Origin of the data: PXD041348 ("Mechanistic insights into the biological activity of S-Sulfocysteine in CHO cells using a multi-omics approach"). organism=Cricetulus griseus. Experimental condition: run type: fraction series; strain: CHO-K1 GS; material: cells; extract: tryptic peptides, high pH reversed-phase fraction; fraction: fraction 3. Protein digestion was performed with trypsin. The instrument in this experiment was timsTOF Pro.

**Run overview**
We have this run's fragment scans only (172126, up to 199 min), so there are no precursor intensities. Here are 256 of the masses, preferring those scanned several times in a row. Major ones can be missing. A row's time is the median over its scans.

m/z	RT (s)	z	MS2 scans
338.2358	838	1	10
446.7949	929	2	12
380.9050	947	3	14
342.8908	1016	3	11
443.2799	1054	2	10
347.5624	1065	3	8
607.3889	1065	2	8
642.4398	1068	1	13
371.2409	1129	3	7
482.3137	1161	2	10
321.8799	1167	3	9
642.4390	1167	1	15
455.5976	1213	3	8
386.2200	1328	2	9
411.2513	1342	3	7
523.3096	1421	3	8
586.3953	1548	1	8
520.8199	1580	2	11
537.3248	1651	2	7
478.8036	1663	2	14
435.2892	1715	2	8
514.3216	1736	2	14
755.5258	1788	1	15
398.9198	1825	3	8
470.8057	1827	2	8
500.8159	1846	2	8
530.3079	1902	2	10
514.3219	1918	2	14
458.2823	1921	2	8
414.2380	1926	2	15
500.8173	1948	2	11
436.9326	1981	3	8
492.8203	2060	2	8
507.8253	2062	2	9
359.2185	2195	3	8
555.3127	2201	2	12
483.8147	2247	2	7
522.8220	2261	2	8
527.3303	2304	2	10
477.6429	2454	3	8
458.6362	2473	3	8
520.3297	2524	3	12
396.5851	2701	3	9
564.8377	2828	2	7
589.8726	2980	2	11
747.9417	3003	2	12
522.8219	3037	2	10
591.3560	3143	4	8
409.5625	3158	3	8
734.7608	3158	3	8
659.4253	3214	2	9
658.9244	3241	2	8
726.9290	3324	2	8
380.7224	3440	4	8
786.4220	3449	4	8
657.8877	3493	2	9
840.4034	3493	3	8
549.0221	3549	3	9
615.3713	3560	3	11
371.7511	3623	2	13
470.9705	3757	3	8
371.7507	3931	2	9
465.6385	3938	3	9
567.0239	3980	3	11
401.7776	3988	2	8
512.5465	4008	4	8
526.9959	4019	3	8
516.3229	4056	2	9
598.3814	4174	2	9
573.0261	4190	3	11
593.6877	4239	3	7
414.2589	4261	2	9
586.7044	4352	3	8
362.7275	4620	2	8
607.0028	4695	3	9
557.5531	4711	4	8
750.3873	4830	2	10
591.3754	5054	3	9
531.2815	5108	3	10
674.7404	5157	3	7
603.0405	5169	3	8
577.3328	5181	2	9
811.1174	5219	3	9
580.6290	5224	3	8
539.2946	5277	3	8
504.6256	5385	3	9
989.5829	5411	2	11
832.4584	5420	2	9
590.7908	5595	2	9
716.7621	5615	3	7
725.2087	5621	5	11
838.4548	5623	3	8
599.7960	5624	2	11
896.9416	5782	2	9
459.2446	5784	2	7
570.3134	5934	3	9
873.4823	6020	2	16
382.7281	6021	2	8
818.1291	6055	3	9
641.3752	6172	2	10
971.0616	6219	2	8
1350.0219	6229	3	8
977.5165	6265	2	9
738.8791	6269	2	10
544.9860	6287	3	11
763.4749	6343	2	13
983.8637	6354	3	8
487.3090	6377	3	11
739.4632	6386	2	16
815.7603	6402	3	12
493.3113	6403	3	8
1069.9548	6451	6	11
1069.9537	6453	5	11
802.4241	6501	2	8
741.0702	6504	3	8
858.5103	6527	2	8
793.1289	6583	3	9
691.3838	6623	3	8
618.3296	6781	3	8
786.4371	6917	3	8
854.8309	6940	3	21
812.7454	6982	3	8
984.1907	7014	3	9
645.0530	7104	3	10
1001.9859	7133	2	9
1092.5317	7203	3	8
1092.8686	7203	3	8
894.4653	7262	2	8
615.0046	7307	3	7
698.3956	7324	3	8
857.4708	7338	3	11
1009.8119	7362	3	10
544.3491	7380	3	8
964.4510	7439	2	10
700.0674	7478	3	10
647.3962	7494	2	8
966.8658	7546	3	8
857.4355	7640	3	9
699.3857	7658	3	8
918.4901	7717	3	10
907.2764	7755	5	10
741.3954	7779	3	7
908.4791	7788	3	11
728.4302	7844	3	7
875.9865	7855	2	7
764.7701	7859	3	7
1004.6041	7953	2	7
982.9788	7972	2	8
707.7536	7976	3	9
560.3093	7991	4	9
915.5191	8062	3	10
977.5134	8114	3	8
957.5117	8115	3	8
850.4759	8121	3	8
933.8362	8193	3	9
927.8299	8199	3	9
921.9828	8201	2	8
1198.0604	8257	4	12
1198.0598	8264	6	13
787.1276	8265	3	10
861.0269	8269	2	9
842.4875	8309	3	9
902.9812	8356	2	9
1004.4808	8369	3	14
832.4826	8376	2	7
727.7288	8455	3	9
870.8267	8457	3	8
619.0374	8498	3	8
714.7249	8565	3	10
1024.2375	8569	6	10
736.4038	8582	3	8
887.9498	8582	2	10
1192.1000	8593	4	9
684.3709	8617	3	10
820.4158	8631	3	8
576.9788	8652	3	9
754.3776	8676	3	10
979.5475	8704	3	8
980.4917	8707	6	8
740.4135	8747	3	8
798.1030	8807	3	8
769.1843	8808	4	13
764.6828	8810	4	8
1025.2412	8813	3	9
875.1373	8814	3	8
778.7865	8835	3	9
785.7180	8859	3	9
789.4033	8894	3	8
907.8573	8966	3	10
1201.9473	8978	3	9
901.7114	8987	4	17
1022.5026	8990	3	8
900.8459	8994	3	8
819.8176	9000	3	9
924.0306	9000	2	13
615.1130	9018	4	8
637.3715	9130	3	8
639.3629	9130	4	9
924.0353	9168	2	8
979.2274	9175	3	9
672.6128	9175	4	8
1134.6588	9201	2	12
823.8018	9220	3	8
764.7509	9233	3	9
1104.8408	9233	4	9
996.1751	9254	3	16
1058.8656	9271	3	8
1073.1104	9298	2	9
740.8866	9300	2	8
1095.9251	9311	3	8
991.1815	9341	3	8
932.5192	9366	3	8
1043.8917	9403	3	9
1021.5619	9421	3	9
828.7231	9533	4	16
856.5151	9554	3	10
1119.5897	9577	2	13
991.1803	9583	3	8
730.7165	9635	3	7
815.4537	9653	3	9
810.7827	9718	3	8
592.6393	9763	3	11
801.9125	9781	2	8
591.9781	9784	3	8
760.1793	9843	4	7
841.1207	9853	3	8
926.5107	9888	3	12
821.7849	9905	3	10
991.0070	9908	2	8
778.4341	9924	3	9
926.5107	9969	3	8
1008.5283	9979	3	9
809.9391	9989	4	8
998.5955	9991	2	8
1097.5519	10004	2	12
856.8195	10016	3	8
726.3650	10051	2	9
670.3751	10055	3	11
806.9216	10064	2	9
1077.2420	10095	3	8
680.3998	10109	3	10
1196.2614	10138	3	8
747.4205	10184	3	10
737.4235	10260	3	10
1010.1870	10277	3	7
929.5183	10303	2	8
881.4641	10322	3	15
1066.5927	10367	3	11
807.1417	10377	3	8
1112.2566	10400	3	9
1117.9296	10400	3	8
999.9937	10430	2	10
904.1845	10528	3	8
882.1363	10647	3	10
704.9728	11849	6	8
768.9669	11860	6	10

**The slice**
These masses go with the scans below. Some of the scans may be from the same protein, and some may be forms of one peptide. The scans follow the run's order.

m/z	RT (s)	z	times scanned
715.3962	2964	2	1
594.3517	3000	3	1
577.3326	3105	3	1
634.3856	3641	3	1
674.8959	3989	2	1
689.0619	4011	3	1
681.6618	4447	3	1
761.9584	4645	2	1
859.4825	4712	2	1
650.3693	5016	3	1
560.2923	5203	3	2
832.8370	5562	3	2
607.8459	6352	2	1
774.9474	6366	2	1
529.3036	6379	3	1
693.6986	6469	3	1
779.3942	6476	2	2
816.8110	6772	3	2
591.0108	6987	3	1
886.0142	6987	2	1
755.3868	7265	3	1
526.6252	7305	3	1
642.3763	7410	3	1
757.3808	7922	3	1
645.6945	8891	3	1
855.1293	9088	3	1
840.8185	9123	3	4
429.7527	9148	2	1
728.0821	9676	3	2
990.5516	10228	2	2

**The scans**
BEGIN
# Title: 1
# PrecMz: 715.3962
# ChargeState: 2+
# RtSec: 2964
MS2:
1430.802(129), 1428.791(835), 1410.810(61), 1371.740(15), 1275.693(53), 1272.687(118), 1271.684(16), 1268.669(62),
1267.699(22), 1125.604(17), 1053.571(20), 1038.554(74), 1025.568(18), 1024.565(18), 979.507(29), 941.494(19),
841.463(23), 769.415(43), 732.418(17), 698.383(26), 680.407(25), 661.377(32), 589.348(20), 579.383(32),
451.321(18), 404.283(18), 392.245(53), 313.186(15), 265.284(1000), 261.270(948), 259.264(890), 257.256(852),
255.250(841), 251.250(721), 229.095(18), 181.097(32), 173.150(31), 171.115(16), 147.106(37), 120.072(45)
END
Identified fragments: 451.321 = y1 +K[TMTpro] | 698.383 = y3 +C[Carbamidomethyl]S | 769.415 = y4 +A | 941.494 = y6 +TA | 1038.554 = y7 +P | 392.245 = b1 +[TMTpro]-S | 661.377 = b4 +PTA | 732.418 = b5 +A
Top candidate: [TMTpro]-SPTAAC[Carbamidomethyl]SK[TMTpro]
Confidence: probable, 90%
Source protein: ESF1 homolog isoform X3 (Esf1, A0A9J7JV48)

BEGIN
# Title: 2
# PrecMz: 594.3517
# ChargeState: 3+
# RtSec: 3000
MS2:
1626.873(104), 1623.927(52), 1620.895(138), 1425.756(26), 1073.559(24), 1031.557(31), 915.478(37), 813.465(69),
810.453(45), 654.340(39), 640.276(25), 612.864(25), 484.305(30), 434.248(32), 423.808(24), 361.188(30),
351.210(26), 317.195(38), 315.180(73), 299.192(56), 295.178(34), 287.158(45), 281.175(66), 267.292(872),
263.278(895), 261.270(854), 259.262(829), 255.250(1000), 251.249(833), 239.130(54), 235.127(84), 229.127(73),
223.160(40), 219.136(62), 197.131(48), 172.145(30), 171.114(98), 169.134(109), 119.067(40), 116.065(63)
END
Identified fragments: 915.478 = y9 | 484.305 = b3++ +[TMTpro]-EK[TMTpro]T
Top candidate: [TMTpro]-EK[TMTpro]TPTSSAPVR
Confidence: uncertain, 40%
Competing matches: anything else [uncertain, 60%]
Source protein: Apoptotic chromatin condensation inducer in the nucleus (Acin1, A0A9J7F2V6), if the peptide is right

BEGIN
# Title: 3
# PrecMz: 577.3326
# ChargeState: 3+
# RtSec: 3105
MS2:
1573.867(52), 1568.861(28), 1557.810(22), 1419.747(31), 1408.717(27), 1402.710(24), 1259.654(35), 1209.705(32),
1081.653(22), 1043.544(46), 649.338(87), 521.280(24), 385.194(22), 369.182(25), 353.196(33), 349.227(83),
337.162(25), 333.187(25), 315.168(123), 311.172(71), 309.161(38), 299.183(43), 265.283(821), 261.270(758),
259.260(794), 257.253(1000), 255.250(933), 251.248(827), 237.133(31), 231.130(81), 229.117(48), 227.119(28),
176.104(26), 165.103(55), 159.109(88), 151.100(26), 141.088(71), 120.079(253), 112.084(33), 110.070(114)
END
Identified fragments: 521.280 = y4 | 649.338 = y5 +Q | 1081.653 = b4 | 1209.705 = b5 +Q | 120.079 = F immonium
Top candidate: [TMTpro]-NK[TMTpro]TEQFQAR
Confidence: probable, 90%
Source protein: ESF1 homolog isoform X3 (Esf1, A0A9J7JV48)

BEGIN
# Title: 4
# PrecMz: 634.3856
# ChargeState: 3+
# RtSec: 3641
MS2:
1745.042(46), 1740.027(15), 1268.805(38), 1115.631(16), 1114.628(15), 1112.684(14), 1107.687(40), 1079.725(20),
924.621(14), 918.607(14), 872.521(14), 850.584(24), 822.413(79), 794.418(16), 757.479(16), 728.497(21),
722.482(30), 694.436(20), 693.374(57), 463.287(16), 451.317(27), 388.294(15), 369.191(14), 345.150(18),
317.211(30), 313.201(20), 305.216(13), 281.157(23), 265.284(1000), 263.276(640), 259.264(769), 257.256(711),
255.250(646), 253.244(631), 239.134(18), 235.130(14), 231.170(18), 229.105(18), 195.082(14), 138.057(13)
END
Identified fragments: 451.317 = y1 +K[TMTpro] | 1079.725 = y4 +PVK[TMTpro] | 463.287 = b2 +[TMTpro]-GT | 693.374 = b4 +TE | 822.413 = b5 +E | 794.418 = a5
Top candidate: [TMTpro]-GTTEEPVK[TMTpro]K[TMTpro]
Confidence: probable, 90%
Source protein: Apoptotic chromatin condensation inducer in the nucleus (Acin1, A0A9J7F2V6)

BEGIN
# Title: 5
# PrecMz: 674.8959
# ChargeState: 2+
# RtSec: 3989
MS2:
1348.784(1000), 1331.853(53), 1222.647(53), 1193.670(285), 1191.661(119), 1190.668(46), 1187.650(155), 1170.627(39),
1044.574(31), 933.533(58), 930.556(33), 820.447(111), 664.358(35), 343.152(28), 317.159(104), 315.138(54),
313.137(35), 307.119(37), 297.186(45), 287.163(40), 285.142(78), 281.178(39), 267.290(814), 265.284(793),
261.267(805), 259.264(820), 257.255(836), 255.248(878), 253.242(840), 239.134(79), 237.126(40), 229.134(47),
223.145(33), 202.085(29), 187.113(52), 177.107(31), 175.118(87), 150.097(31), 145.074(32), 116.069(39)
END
Identified fragments: 175.118 = y1 +R | 664.358 = b4 | 820.447 = b6 +VG | 933.533 = b7 +I | 1348.784 = precursor
Top candidate: [TMTpro]-NSASVGIIQR
Confidence: probable, 90%
Source protein: Glycerol-3-phosphate acyltransferase 3 (Gpat3, G3IK30)

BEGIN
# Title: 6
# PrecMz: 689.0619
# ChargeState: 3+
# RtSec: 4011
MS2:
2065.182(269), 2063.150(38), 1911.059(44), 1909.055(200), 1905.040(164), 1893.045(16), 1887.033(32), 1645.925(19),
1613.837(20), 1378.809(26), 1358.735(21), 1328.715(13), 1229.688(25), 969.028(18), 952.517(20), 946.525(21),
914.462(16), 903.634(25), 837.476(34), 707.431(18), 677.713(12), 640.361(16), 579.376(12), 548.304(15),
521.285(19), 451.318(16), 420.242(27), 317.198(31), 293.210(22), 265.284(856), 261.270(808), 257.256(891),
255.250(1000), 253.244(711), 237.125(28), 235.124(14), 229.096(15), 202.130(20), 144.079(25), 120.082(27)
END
Identified fragments: 451.318 = y1 +K[TMTpro] | 579.376 = y2 +Q | 707.431 = y3 +Q | 1645.925 = y8 | 420.242 = b1 +[TMTpro]-D | 521.285 = b2 +T | 1229.688 = b5 +FK[TMTpro]E | 1358.735 = b6 +E | 640.361 = a3 | 120.082 = F immonium
Top candidate: [TMTpro]-DTFK[TMTpro]EEQQK[TMTpro]
Confidence: probable, 90%
Source protein: Glycerol-3-phosphate acyltransferase 3 (Gpat3, G3IK30)

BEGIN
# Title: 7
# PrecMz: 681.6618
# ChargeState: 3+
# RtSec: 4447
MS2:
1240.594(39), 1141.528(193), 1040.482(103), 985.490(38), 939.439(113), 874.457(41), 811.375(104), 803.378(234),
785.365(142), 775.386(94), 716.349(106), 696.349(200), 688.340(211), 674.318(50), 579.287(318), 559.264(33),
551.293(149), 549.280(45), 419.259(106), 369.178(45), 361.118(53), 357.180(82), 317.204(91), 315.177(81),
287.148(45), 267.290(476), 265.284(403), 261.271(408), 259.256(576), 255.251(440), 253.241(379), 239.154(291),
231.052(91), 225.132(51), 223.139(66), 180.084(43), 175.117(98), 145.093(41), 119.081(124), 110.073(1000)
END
Identified fragments: 175.117 = y1 +R | 549.280 = y4 +LTC[Carbamidomethyl] | 696.349 = y5 +F | 811.375 = y6 +D | 939.439 = y7 +Q | 1040.482 = y8 +T | 1141.528 = y9 +T | 1240.594 = y10 +V | 419.259 = b1 +[TMTpro]-N | 579.287 = b2 +C[Carbamidomethyl] | 716.349 = b3 +H | 803.378 = b4 +S | 674.318 = b9++ | 785.365 = b4-H2O | 985.490 = b6-H2O | 551.293 = a2 | 775.386 = a4 | 110.073 = H immonium
Top candidate: [TMTpro]-NC[Carbamidomethyl]HSVTTQDFLTC[Carbamidomethyl]R
Confidence: secure, 99%
Source protein: Tripeptidyl-peptidase 1 (Tpp1, A0A9J7JBR7)

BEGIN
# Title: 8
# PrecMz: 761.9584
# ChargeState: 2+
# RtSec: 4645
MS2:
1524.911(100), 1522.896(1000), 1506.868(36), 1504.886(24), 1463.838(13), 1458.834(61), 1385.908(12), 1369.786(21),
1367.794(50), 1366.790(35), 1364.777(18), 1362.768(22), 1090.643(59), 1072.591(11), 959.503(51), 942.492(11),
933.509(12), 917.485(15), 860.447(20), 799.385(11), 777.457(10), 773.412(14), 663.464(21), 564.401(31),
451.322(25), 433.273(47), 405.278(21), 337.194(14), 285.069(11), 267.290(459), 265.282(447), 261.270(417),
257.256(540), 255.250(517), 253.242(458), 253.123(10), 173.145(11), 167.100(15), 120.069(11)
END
Identified fragments: 451.322 = y1 +K[TMTpro] | 564.401 = y2 +L | 663.464 = y3 +V | 1090.643 = y7 | 433.273 = b2 +[TMTpro]-GA | 773.412 = b5 +PNE | 860.447 = b6 +S | 959.503 = b7 +V | 1072.591 = b8 +L | 942.492 = b7-NH3 | 405.278 = a2
Top candidate: [TMTpro]-GAPNESVLK[TMTpro]
Confidence: probable, 90%
Source protein: Glycerol-3-phosphate acyltransferase 3 (Gpat3, G3IK30)

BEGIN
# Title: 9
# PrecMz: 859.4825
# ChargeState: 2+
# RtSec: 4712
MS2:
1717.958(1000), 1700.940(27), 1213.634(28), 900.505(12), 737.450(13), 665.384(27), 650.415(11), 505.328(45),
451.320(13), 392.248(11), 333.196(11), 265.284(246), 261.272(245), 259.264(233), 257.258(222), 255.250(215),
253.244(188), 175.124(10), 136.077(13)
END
Identified fragments: 451.320 = y1 +K[TMTpro] | 650.415 = y3 +AQ | 737.450 = y4 +S | 900.505 = y5 +Y | 1213.634 = y8 +PSE | 392.248 = b1 +[TMTpro]-S | 505.328 = b2 +I | 1717.958 = precursor | 136.077 = Y immonium
Top candidate: [TMTpro]-SIPSEYSAQK[TMTpro]
Confidence: probable, 90%
Source protein: Apoptotic chromatin condensation inducer in the nucleus (Acin1, A0A9J7F2V6)

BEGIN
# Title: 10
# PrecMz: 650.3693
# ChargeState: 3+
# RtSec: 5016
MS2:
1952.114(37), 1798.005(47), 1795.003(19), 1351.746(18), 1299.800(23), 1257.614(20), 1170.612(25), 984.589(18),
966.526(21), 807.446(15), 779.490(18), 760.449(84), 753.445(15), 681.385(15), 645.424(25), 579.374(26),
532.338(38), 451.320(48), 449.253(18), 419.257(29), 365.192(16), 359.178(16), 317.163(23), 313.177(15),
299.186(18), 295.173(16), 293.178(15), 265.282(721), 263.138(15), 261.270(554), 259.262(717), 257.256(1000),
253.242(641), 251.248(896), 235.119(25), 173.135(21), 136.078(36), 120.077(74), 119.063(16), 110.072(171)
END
Identified fragments: 451.320 = y1 +K[TMTpro] | 579.374 = y2 +Q | 779.490 = y4 +SL | 419.257 = b1 +[TMTpro]-N | 532.338 = b2 +I | 645.424 = b3 +I | 760.449 = b4 +D | 449.253 = b5++ +H | 1170.612 = b8 +SAD | 966.526 = b6-H2O | 110.072 = H immonium
Top candidate: [TMTpro]-NIIDHSADSLQK[TMTpro]
Confidence: probable, 90%
Source protein: ESF1 homolog isoform X3 (Esf1, A0A9J7JV48)

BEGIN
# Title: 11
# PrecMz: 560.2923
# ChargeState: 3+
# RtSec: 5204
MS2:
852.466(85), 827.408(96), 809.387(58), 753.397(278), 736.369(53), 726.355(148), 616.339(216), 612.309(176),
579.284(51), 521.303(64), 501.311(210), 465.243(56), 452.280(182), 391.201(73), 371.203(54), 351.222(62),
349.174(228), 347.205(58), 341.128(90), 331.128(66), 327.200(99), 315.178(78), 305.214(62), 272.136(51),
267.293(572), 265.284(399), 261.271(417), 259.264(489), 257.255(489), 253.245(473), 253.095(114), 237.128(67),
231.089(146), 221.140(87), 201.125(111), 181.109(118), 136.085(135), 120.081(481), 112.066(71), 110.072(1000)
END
Identified fragments: 501.311 = y4 | 616.339 = y5 +D | 753.397 = y6 +H | 852.466 = y7 +V | 452.280 = b1 +[TMTpro]-F | 612.309 = b2 +C[Carbamidomethyl] | 726.355 = b3 +N | 827.408 = b4 +T | 272.136 = y2-NH3 | 371.203 = y3-NH3 | 736.369 = y6-NH3 | 809.387 = b4-H2O | 327.200 = internal IVN | 465.243 = internal VHDI | 110.072 = H immonium | 120.081 = F immonium | 305.214 = cleaved tag
Top candidate: [TMTpro]-FC[Carbamidomethyl]NTVHDIVNR
Confidence: secure, 99%
Source protein: Cleavage and polyadenylation specificity factor subunit 3 (Cpsf3, A0A8C2LYA8)

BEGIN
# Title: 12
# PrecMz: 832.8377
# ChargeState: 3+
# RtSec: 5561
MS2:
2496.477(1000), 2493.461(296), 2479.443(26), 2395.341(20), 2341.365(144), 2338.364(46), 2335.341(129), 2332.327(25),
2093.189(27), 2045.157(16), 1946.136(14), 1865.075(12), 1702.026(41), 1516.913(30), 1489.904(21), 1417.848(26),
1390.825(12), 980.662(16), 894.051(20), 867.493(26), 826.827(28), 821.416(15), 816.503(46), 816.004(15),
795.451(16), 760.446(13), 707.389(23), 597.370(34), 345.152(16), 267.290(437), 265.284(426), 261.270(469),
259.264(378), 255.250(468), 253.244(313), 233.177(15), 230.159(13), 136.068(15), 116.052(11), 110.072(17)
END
Identified fragments: 795.451 = y4 | 1865.075 = y11 | 2093.189 = y13 +VE | 597.370 = b5++ | 816.004 = b9++ | 1702.026 = b10 +A | 826.827 = precursor-H2O+++ | 2496.477 = precursor
Top candidate: [TMTpro]-VVEEK[TMTpro]PQVIASQEK[TMTpro]
Confidence: probable, 90%
Source protein: Apoptotic chromatin condensation inducer in the nucleus (Acin1, A0A9J7F2V6)

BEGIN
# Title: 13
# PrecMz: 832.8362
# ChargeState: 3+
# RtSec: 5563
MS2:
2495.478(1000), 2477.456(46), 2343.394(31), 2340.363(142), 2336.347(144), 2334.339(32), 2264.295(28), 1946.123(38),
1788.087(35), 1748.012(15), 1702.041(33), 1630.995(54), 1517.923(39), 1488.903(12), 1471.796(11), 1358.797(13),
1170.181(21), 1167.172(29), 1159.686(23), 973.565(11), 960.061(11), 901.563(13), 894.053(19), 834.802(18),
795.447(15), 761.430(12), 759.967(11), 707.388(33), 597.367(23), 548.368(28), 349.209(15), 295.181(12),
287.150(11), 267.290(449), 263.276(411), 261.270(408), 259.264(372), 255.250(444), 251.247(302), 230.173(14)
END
The same precursor as scan 12 and at about the same time. Shared peaks include that scan's b5++, b10 and y4.
Identified fragments: 795.447 = y4 | 761.430 = b4 | 597.367 = b5++ +K[TMTpro] | 1517.923 = b8 +PQV | 1630.995 = b9 +I | 1702.041 = b10 +A
Top candidate: [TMTpro]-VVEEK[TMTpro]PQVIASQEK[TMTpro]
Confidence: probable, 90%
Source protein: Apoptotic chromatin condensation inducer in the nucleus (Acin1, A0A9J7F2V6)

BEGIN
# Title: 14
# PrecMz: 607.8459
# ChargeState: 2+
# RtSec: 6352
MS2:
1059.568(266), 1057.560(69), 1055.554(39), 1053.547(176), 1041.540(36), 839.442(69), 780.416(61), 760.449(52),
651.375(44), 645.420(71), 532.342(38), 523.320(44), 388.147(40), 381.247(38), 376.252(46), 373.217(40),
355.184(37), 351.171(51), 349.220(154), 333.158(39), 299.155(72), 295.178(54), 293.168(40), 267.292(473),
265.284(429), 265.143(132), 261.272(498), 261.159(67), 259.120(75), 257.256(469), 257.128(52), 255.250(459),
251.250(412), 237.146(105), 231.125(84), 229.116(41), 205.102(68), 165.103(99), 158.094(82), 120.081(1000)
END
Identified fragments: 839.442 = y6 | 376.252 = b1 +[TMTpro]-A | 523.320 = b2 +F | 651.375 = b3 +Q | 780.416 = b4 +E | 158.094 = y1-NH3 | 120.081 = F immonium
Top candidate: [TMTpro]-AFQEFIR
Confidence: probable, 90%
Source protein: tRNA (uracil-5-)-methyltransferase homolog A (Trmt2a, G3HEQ2)

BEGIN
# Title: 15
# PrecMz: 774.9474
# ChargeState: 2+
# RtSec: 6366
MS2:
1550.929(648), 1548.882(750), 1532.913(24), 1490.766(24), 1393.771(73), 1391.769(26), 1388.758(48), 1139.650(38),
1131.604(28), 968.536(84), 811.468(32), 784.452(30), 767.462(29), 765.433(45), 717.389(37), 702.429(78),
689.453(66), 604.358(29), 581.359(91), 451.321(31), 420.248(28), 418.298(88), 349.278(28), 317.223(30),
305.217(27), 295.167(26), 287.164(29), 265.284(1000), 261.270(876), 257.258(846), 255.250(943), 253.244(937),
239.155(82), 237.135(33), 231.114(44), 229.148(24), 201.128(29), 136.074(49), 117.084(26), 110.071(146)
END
Identified fragments: 451.321 = y1 +K[TMTpro] | 784.452 = y4 +EFG | 968.536 = y6 +PS | 1131.604 = y7 +Y | 418.298 = b1 +[TMTpro]-I | 581.359 = b2 +Y | 765.433 = b4 +PS | 1548.882 = precursor | 136.074 = Y immonium
Top candidate: [TMTpro]-IYPSEFGK[TMTpro]
Confidence: probable, 90%
Source protein: ESF1 homolog isoform X3 (Esf1, A0A9J7JV48)

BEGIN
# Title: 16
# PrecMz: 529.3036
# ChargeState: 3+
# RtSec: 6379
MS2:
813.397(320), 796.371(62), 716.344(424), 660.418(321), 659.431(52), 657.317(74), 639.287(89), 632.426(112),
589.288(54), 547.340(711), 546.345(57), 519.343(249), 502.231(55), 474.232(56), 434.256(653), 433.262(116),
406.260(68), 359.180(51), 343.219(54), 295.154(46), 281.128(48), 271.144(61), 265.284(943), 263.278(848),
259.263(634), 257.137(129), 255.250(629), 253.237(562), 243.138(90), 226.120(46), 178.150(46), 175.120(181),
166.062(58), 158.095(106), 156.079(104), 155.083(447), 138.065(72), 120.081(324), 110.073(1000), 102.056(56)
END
Identified fragments: 175.120 = y1 +R | 716.344 = y6 | 813.397 = y7 +P | 434.256 = b1 +[TMTpro]-E | 547.340 = b2 +L | 660.418 = b3 +L | 295.154 = y2-NH3 | 796.371 = y7-NH3 | 406.260 = a1 | 519.343 = a2 | 632.426 = a3 | 226.120 = internal PGA | 502.231 = internal PGAEF | 639.287 = internal PGAEFH | 102.056 = E immonium | 110.073 = H immonium | 120.081 = F immonium
Top candidate: [TMTpro]-ELLLPGAEFHR
Confidence: secure, 99%
Source protein: Tripeptidyl-peptidase 1 (Tpp1, A0A9J7JBR7)

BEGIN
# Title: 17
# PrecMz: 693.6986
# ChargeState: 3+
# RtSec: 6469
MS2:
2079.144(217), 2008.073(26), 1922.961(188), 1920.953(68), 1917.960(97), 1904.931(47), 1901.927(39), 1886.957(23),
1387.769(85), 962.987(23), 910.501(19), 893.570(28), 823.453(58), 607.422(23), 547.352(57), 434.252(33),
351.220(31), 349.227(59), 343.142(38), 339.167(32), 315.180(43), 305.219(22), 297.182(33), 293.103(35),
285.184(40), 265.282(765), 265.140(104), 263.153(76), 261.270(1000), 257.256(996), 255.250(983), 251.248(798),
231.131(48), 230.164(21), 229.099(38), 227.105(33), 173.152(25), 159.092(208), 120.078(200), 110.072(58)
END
Identified fragments: 607.422 = y2 +K[TMTpro]R | 434.252 = b1 +[TMTpro]-E | 547.352 = b2 +L | 823.453 = b4 +FE | 910.501 = b5 +S | 1886.957 = b10-H2O | 120.078 = F immonium | 159.092 = W immonium
Top candidate: [TMTpro]-ELFESWC[Carbamidomethyl]TDK[TMTpro]R
Confidence: probable, 90%
Source protein: Cleavage and polyadenylation specificity factor subunit 3 (Cpsf3, A0A8C2LYA8)

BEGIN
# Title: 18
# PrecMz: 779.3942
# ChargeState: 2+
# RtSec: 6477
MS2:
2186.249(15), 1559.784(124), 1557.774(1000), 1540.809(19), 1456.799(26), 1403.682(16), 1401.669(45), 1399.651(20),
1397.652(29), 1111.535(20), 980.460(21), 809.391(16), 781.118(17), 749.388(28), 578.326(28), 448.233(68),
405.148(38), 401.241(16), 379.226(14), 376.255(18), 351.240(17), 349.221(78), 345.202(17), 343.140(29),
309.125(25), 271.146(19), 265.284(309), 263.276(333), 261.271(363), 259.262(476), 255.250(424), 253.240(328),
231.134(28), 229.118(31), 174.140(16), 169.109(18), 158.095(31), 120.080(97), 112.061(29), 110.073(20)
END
Identified fragments: 448.233 = y3 +LC[Carbamidomethyl]R | 809.391 = y6 +FVD | 980.460 = y8 +GN | 376.255 = b1 +[TMTpro]-A | 578.326 = b3 +AM | 749.388 = b5 +GN | 158.095 = y1-NH3 | 1557.774 = precursor | 120.080 = F immonium
Top candidate: [TMTpro]-AAMGNFVDLC[Carbamidomethyl]R
Confidence: probable, 90%
Source protein: tRNA (uracil-5-)-methyltransferase homolog A (Trmt2a, G3HEQ2)

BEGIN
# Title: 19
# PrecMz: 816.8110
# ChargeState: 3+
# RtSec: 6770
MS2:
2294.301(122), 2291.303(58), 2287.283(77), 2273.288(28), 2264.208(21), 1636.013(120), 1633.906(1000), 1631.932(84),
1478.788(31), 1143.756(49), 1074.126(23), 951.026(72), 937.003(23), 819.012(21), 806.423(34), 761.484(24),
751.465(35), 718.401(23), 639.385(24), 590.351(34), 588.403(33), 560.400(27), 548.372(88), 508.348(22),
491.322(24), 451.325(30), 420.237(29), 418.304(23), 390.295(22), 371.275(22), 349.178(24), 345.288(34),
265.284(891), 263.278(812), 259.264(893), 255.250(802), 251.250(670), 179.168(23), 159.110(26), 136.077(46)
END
Identified fragments: 451.325 = y1 +K[TMTpro] | 548.372 = y2 +P | 1143.756 = y4 +YK[TMTpro] | 420.237 = b1 +[TMTpro]-D | 590.351 = b3 +VA | 806.423 = b5 +SE | 951.026 = b12++ | 491.322 = a2 | 136.077 = Y immonium
Top candidate: [TMTpro]-DVASEVDLTAYK[TMTpro]PK[TMTpro]
Confidence: probable, 90%
Source protein: ESF1 homolog isoform X3 (Esf1, A0A9J7JV48)

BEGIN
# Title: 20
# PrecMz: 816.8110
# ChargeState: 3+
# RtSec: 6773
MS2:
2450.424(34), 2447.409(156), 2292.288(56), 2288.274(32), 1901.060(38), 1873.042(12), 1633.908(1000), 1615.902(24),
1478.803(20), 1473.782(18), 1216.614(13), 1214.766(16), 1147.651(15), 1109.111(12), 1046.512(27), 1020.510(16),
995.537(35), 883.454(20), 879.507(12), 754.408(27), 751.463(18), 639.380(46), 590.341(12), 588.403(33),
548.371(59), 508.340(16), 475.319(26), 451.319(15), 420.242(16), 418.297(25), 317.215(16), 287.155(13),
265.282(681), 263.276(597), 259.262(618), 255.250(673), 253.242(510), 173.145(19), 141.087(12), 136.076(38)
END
The same precursor as scan 19 and at about the same time. The peaks in common include scan 19's b1, b3, y1 and y2.
Identified fragments: 451.319 = y1 +K[TMTpro] | 548.371 = y2 +P | 1214.766 = y5 +AYK[TMTpro] | 420.242 = b1 +[TMTpro]-D | 590.341 = b3 +VA | 1020.510 = b7 | 1901.060 = b12 | 1216.614 = b9-H2O | 1873.042 = a12 | 136.076 = Y immonium
Top candidate: [TMTpro]-DVASEVDLTAYK[TMTpro]PK[TMTpro]
Confidence: probable, 90%
Source protein: ESF1 homolog isoform X3 (Esf1, A0A9J7JV48)
Apparently also in the isolation window: [TMTpro]-LGIYEDMGK[TMTpro], charge 2, m/z 817.46; its peaks: 475.319 = b2 | 508.340 = y2 | 588.403 = b3 | 639.380 = y3 | 751.463 = b4 | 754.408 = y4 | 883.454 = y5 | 995.537 = b6 | 1046.512 = y6

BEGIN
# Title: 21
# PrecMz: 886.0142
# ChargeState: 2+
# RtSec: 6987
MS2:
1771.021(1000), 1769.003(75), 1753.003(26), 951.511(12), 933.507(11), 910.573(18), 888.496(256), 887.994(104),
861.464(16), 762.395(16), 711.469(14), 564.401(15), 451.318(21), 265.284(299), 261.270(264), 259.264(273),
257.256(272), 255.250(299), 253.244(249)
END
Identified fragments: 451.318 = y1 +K[TMTpro] | 564.401 = y2 +L | 711.469 = y3 +F | 910.573 = y5 +AQ | 762.395 = b4 | 861.464 = b5 +V | 1771.021 = precursor
Top candidate: [TMTpro]-QEEAVAQFLK[TMTpro]
Confidence: probable, 90%
Source protein: Tripeptidyl-peptidase 1 (Tpp1, A0A9J7JBR7)

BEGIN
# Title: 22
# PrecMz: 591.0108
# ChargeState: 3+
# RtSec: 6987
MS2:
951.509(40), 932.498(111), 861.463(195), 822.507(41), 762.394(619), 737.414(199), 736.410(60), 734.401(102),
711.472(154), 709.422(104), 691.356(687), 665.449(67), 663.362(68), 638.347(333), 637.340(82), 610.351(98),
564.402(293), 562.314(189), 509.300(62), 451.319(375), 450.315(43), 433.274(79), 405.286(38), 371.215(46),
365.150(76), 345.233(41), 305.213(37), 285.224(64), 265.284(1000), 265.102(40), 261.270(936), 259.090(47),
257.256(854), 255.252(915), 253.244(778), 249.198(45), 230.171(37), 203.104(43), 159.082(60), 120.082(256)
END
Same neutral mass as scan 21, in a different charge state and at about the same time. The peaks in common include scan 21's b4, b5, y1, y2 and y3.
Identified fragments: 451.319 = y1 +K[TMTpro] | 564.402 = y2 +L | 711.472 = y3 +F | 433.274 = b1 +[TMTpro]-Q | 562.314 = b2 +E | 691.356 = b3 +E | 762.394 = b4 +A | 861.463 = b5 +V | 932.498 = b6 +A | 822.507 = y4-NH3 | 663.362 = a3 | 734.401 = a4 | 120.082 = F immonium | 305.213 = cleaved tag
Top candidate: [TMTpro]-QEEAVAQFLK[TMTpro]
Confidence: secure, 99%
Source protein: Tripeptidyl-peptidase 1 (Tpp1, A0A9J7JBR7)

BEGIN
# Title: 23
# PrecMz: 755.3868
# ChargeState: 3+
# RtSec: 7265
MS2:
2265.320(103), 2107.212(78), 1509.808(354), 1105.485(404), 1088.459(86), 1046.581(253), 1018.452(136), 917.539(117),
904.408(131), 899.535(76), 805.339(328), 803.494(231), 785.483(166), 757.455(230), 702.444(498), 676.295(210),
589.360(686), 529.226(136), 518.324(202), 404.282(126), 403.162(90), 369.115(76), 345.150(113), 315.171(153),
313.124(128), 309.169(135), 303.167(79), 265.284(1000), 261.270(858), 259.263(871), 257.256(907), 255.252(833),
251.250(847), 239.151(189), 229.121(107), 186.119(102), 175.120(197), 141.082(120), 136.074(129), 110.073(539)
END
Identified fragments: 175.120 = y1 +R | 529.226 = y4 +HC[Carbamidomethyl]G | 676.295 = y5 +F | 805.339 = y6 +E | 904.408 = y7 +V | 1018.452 = y8 +N | 1105.485 = y9 +S | 404.282 = b1 +[TMTpro]-V | 518.324 = b2 +N | 589.360 = b3 +A | 702.444 = b4 +L | 803.494 = b5 +T | 917.539 = b6 +N | 1046.581 = b7 +E | 1088.459 = y9-NH3 | 785.483 = b5-H2O | 899.535 = b6-H2O | 110.073 = H immonium
Top candidate: [TMTpro]-VNALTNELSNVEFHC[Carbamidomethyl]GR
Confidence: secure, 99%
Source protein: tRNA (uracil-5-)-methyltransferase homolog A (Trmt2a, G3HEQ2)

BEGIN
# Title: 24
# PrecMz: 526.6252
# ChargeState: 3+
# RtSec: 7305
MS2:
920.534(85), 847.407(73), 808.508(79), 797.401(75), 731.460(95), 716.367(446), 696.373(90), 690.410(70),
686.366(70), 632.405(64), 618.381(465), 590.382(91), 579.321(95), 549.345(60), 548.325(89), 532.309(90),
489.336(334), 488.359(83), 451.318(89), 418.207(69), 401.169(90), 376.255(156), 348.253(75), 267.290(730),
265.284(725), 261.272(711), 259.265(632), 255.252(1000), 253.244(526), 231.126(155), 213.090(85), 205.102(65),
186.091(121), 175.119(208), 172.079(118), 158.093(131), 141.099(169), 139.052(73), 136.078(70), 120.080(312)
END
Identified fragments: 175.119 = y1 +R | 418.207 = y3 +QD | 716.367 = y6 +GQL | 847.407 = y7 +M | 376.255 = b1 +[TMTpro]-A | 489.336 = b2 +L | 618.381 = b3 +E | 731.460 = b4 +L | 158.093 = y1-NH3 | 348.253 = a1 | 590.382 = a3
Top candidate: [TMTpro]-ALELMGQLQDR
Confidence: secure, 99%
Source protein: Huntingtin-interacting protein 1-related protein (Hip1r, A0A8C2MJ00)

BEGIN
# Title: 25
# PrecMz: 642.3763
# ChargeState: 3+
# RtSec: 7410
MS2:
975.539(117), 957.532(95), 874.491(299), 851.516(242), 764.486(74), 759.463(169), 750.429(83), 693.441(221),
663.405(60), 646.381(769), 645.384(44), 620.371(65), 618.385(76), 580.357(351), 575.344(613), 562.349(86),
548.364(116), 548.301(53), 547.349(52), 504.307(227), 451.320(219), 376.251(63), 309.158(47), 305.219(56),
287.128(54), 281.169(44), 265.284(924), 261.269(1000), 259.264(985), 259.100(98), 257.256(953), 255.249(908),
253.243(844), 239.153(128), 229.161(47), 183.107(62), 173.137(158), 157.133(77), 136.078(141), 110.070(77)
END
Identified fragments: 451.320 = y1 +K[TMTpro] | 580.357 = y2 +E | 693.441 = y3 +L | 764.486 = y4 +A | 851.516 = y5 +S | 376.251 = b1 +[TMTpro]-A | 504.307 = b2 +Q | 575.344 = b3 +A | 646.381 = b4 +A | 759.463 = b5 +L | 874.491 = b6 +D | 975.539 = b7 +T | 562.349 = y2-H2O | 957.532 = b7-H2O | 547.349 = a3 | 618.385 = a4
Top candidate: [TMTpro]-AQAALDTVSALEK[TMTpro]
Confidence: secure, 99%
Source protein: Huntingtin-interacting protein 1-related protein (Hip1r, A0A8C2MJ00)

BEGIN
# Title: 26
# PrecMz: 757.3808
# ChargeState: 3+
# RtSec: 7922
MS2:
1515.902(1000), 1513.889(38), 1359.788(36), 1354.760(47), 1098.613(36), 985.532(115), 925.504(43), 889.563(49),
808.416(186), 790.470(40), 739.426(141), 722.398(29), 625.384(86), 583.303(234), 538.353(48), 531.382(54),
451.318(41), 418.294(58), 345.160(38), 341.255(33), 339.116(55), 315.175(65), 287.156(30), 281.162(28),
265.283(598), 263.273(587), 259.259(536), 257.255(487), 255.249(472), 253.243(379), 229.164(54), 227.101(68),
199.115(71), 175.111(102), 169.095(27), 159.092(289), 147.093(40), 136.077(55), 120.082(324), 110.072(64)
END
Identified fragments: 451.318 = y1 +K[TMTpro] | 538.353 = y2 +S | 625.384 = y3 +S | 739.426 = y4 +N | 925.504 = y5 +W | 583.303 = b2 +[TMTpro]-YD | 808.416 = b4 +PQ | 722.398 = y4-NH3 | 120.082 = F immonium | 136.077 = Y immonium | 159.092 = W immonium
Top candidate: [TMTpro]-YDPQFGDAFWNSSK[TMTpro]
Confidence: secure, 99%
Source protein: Glycerol-3-phosphate acyltransferase 3 (Gpat3, G3IK30) (or a close relative)

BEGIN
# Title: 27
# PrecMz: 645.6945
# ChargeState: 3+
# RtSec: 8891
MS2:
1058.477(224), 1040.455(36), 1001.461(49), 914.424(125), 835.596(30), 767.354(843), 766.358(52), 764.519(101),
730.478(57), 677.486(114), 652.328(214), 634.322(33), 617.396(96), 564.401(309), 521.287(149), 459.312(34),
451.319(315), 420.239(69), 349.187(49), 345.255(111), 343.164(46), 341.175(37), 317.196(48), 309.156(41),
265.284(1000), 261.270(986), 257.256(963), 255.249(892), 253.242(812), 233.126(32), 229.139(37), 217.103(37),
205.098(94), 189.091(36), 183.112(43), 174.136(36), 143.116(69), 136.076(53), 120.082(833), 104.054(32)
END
Identified fragments: 451.319 = y1 +K[TMTpro] | 564.401 = y2 +I | 677.486 = y3 +L | 764.519 = y4 +S | 420.239 = b1 +[TMTpro]-D | 521.287 = b2 +T | 652.328 = b3 +M | 767.354 = b4 +D | 914.424 = b5 +F | 1001.461 = b6 +S | 1058.477 = b7 +G | 634.322 = b3-H2O | 104.054 = M immonium | 120.082 = F immonium
Top candidate: [TMTpro]-DTMDFSGLSLIK[TMTpro]
Confidence: secure, 99%
Source protein: Huntingtin-interacting protein 1-related protein (Hip1r, A0A8C2MJ00)

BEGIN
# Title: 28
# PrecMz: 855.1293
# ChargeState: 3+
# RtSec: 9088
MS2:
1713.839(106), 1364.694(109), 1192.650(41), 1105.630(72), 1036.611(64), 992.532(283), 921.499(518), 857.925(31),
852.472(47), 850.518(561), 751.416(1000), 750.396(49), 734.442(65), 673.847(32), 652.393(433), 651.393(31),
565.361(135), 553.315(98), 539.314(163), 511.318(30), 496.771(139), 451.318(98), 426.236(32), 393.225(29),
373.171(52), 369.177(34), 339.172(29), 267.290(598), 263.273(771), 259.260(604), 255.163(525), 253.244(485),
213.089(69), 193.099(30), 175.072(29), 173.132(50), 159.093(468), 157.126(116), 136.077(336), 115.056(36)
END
Identified fragments: 451.318 = y1 +K[TMTpro] | 565.361 = y2 +N | 652.393 = y3 +S | 1036.611 = y6 +WVV | 539.314 = b2 +[TMTpro]-AY | 921.499 = b6 | 992.532 = b7 +A | 1105.630 = b8 +L | 1192.650 = b9 +S | 1364.694 = b11 +DG | 1713.839 = b13 +YW | 734.442 = y4-NH3 | 511.318 = a2 | 373.171 = internal LSDG | 136.077 = Y immonium | 159.093 = W immonium
Top candidate: [TMTpro]-AYPDVAALSDGYWVVSNK[TMTpro]
Confidence: secure, 99%
Source protein: Tripeptidyl-peptidase 1 (Tpp1, A0A9J7JBR7)

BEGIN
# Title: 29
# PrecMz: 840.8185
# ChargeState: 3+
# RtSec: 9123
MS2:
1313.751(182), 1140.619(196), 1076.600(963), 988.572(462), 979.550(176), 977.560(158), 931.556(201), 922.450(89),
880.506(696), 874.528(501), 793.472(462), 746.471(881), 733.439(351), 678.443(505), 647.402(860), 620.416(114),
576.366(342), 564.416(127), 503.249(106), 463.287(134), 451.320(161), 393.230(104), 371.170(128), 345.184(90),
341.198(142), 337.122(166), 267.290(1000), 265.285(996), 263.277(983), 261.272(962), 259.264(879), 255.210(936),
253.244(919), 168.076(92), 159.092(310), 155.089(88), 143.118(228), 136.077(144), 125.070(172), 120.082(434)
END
Identified fragments: 451.320 = y1 +K[TMTpro] | 678.443 = y4 +GGL | 793.472 = y5 +D | 979.550 = y6 +W | 1076.600 = y7 +P | 463.287 = b2 +[TMTpro]-SA | 576.366 = b3 +I | 647.402 = b4 +A | 746.471 = b5 +V | 874.528 = b6 +Q | 931.556 = b7 +G | 988.572 = b8 +G | 159.092 = W immonium
Top candidate: [TMTpro]-SAIAVQGGLTELPWDGGLK[TMTpro]
Confidence: secure, 99%
Source protein: Glycerol-3-phosphate acyltransferase 3 (Gpat3, G3IK30)

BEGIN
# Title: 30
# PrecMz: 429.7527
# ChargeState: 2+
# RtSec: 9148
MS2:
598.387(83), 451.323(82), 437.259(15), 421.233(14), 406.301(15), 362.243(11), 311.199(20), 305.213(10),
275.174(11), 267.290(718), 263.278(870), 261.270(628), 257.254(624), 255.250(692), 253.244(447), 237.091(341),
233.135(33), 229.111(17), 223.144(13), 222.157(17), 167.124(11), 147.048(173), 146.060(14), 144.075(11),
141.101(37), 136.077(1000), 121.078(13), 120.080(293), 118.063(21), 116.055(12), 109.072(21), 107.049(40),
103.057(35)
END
Identified fragments: none made
Top candidate: no confident match

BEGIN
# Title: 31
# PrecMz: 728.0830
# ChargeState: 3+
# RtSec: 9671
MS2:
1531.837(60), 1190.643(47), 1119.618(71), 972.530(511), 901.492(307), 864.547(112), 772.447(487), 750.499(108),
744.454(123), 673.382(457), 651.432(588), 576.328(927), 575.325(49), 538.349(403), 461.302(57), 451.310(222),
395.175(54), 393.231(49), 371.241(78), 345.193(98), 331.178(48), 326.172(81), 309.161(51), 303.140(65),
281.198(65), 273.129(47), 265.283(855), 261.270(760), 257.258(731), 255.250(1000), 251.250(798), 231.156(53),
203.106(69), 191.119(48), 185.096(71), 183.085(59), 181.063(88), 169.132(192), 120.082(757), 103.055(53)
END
Identified fragments: 461.302 = b2 +[TMTpro]-GV | 1190.643 = y8-NH3
Top candidate: [TMTpro]-GVVSLSQELSSPDQK[TMTpro]
Confidence: uncertain, 55%
Competing matches: anything else [uncertain, 45%]
Source protein: AP-4 complex subunit mu-1 (Ap4m1, A0A8C2MJU7), if the peptide is right

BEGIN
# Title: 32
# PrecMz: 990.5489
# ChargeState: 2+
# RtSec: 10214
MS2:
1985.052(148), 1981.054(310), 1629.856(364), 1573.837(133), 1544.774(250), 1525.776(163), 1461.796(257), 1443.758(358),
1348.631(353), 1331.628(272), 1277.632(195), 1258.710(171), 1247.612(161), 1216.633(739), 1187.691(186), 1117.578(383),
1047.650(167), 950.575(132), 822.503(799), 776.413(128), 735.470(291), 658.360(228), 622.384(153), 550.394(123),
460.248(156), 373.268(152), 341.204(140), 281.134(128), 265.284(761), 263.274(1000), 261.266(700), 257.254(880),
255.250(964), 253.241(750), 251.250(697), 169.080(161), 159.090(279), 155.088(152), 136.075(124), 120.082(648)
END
Identified fragments: none made
Top candidate: no peptide assigned

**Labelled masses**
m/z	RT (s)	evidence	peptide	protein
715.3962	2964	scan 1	[TMTpro]-SPTAAC[Carbamidomethyl]SK[TMTpro]	Esf1
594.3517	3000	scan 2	[TMTpro]-EK[TMTpro]TPTSSAPVR (only a guess)	Acin1, if the peptide is right
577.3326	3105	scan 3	[TMTpro]-NK[TMTpro]TEQFQAR	Esf1
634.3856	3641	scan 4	[TMTpro]-GTTEEPVK[TMTpro]K[TMTpro]	Acin1
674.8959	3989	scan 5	[TMTpro]-NSASVGIIQR	Gpat3
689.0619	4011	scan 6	[TMTpro]-DTFK[TMTpro]EEQQK[TMTpro]	Gpat3
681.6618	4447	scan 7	[TMTpro]-NC[Carbamidomethyl]HSVTTQDFLTC[Carbamidomethyl]R	Tpp1
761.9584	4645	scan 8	[TMTpro]-GAPNESVLK[TMTpro]	Gpat3
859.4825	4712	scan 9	[TMTpro]-SIPSEYSAQK[TMTpro]	Acin1
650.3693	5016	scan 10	[TMTpro]-NIIDHSADSLQK[TMTpro]	Esf1
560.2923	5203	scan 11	[TMTpro]-FC[Carbamidomethyl]NTVHDIVNR	Cpsf3
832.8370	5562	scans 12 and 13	[TMTpro]-VVEEK[TMTpro]PQVIASQEK[TMTpro]	Acin1
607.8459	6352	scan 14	[TMTpro]-AFQEFIR	Trmt2a
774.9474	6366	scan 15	[TMTpro]-IYPSEFGK[TMTpro]	Esf1
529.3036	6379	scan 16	[TMTpro]-ELLLPGAEFHR	Tpp1
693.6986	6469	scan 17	[TMTpro]-ELFESWC[Carbamidomethyl]TDK[TMTpro]R	Cpsf3
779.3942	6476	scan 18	[TMTpro]-AAMGNFVDLC[Carbamidomethyl]R	Trmt2a
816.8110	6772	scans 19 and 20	[TMTpro]-DVASEVDLTAYK[TMTpro]PK[TMTpro]	Esf1
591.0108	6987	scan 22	[TMTpro]-QEEAVAQFLK[TMTpro]	Tpp1
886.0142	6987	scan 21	[TMTpro]-QEEAVAQFLK[TMTpro]	Tpp1
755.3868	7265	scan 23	[TMTpro]-VNALTNELSNVEFHC[Carbamidomethyl]GR	Trmt2a
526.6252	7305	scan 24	[TMTpro]-ALELMGQLQDR	Hip1r
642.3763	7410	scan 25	[TMTpro]-AQAALDTVSALEK[TMTpro]	Hip1r
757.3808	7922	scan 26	[TMTpro]-YDPQFGDAFWNSSK[TMTpro]	Gpat3 (or a close relative)
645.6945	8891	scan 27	[TMTpro]-DTMDFSGLSLIK[TMTpro]	Hip1r
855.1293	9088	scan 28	[TMTpro]-AYPDVAALSDGYWVVSNK[TMTpro]	Tpp1
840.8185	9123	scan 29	[TMTpro]-SAIAVQGGLTELPWDGGLK[TMTpro]	Gpat3
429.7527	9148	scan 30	unknown	-
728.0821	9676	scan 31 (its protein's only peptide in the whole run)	[TMTpro]-GVVSLSQELSSPDQK[TMTpro] (uncertain)	Ap4m1, if the peptide is right (rests on one peptide)
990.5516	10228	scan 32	unknown	-

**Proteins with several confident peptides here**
- Scans 1, 3, 10, 15, 19 and 20: 5 peptides of ESF1 homolog isoform X3 (Esf1, A0A9J7JV48). These scans cover residues 172-183, 199-206, 368-375, 466-479 and 820-828 of its 834 residues.
- Scans 4, 9, 12 and 13: 3 peptides of Apoptotic chromatin condensation inducer in the nucleus (Acin1, A0A9J7F2V6). These scans cover residues 321-334, 509-518 and 543-551 of its 1340 residues. Scan 2 may belong here too.
- Scans 5, 6, 8, 26 and 29: 5 peptides of Glycerol-3-phosphate acyltransferase 3 (Gpat3, G3IK30). These scans cover residues 56-74, 333-346, 389-407 and 413-421 of its 438 residues. 1 of the peptides could also come from a close relative.
- Scans 7, 16, 21, 22 and 28: 4 peptides of Tripeptidyl-peptidase 1 (Tpp1, A0A9J7JBR7). These scans cover residues 119-132, 139-149, 431-440 and 457-474 of its 572 residues.
- Scans 11 and 17: 2 peptides of Cleavage and polyadenylation specificity factor subunit 3 (Cpsf3, A0A8C2LYA8). These scans cover residues 222-232 and 339-349 of its 684 residues.
- Scans 14, 18 and 23: 3 peptides of tRNA (uracil-5-)-methyltransferase homolog A (Trmt2a, G3HEQ2). These scans cover residues 292-298, 473-489 and 543-553 of its 625 residues.
- Scans 24, 25 and 27: 3 peptides of Huntingtin-interacting protein 1-related protein (Hip1r, A0A8C2MJ00). These scans cover residues 661-673, 732-742 and 964-975 of its 1068 residues.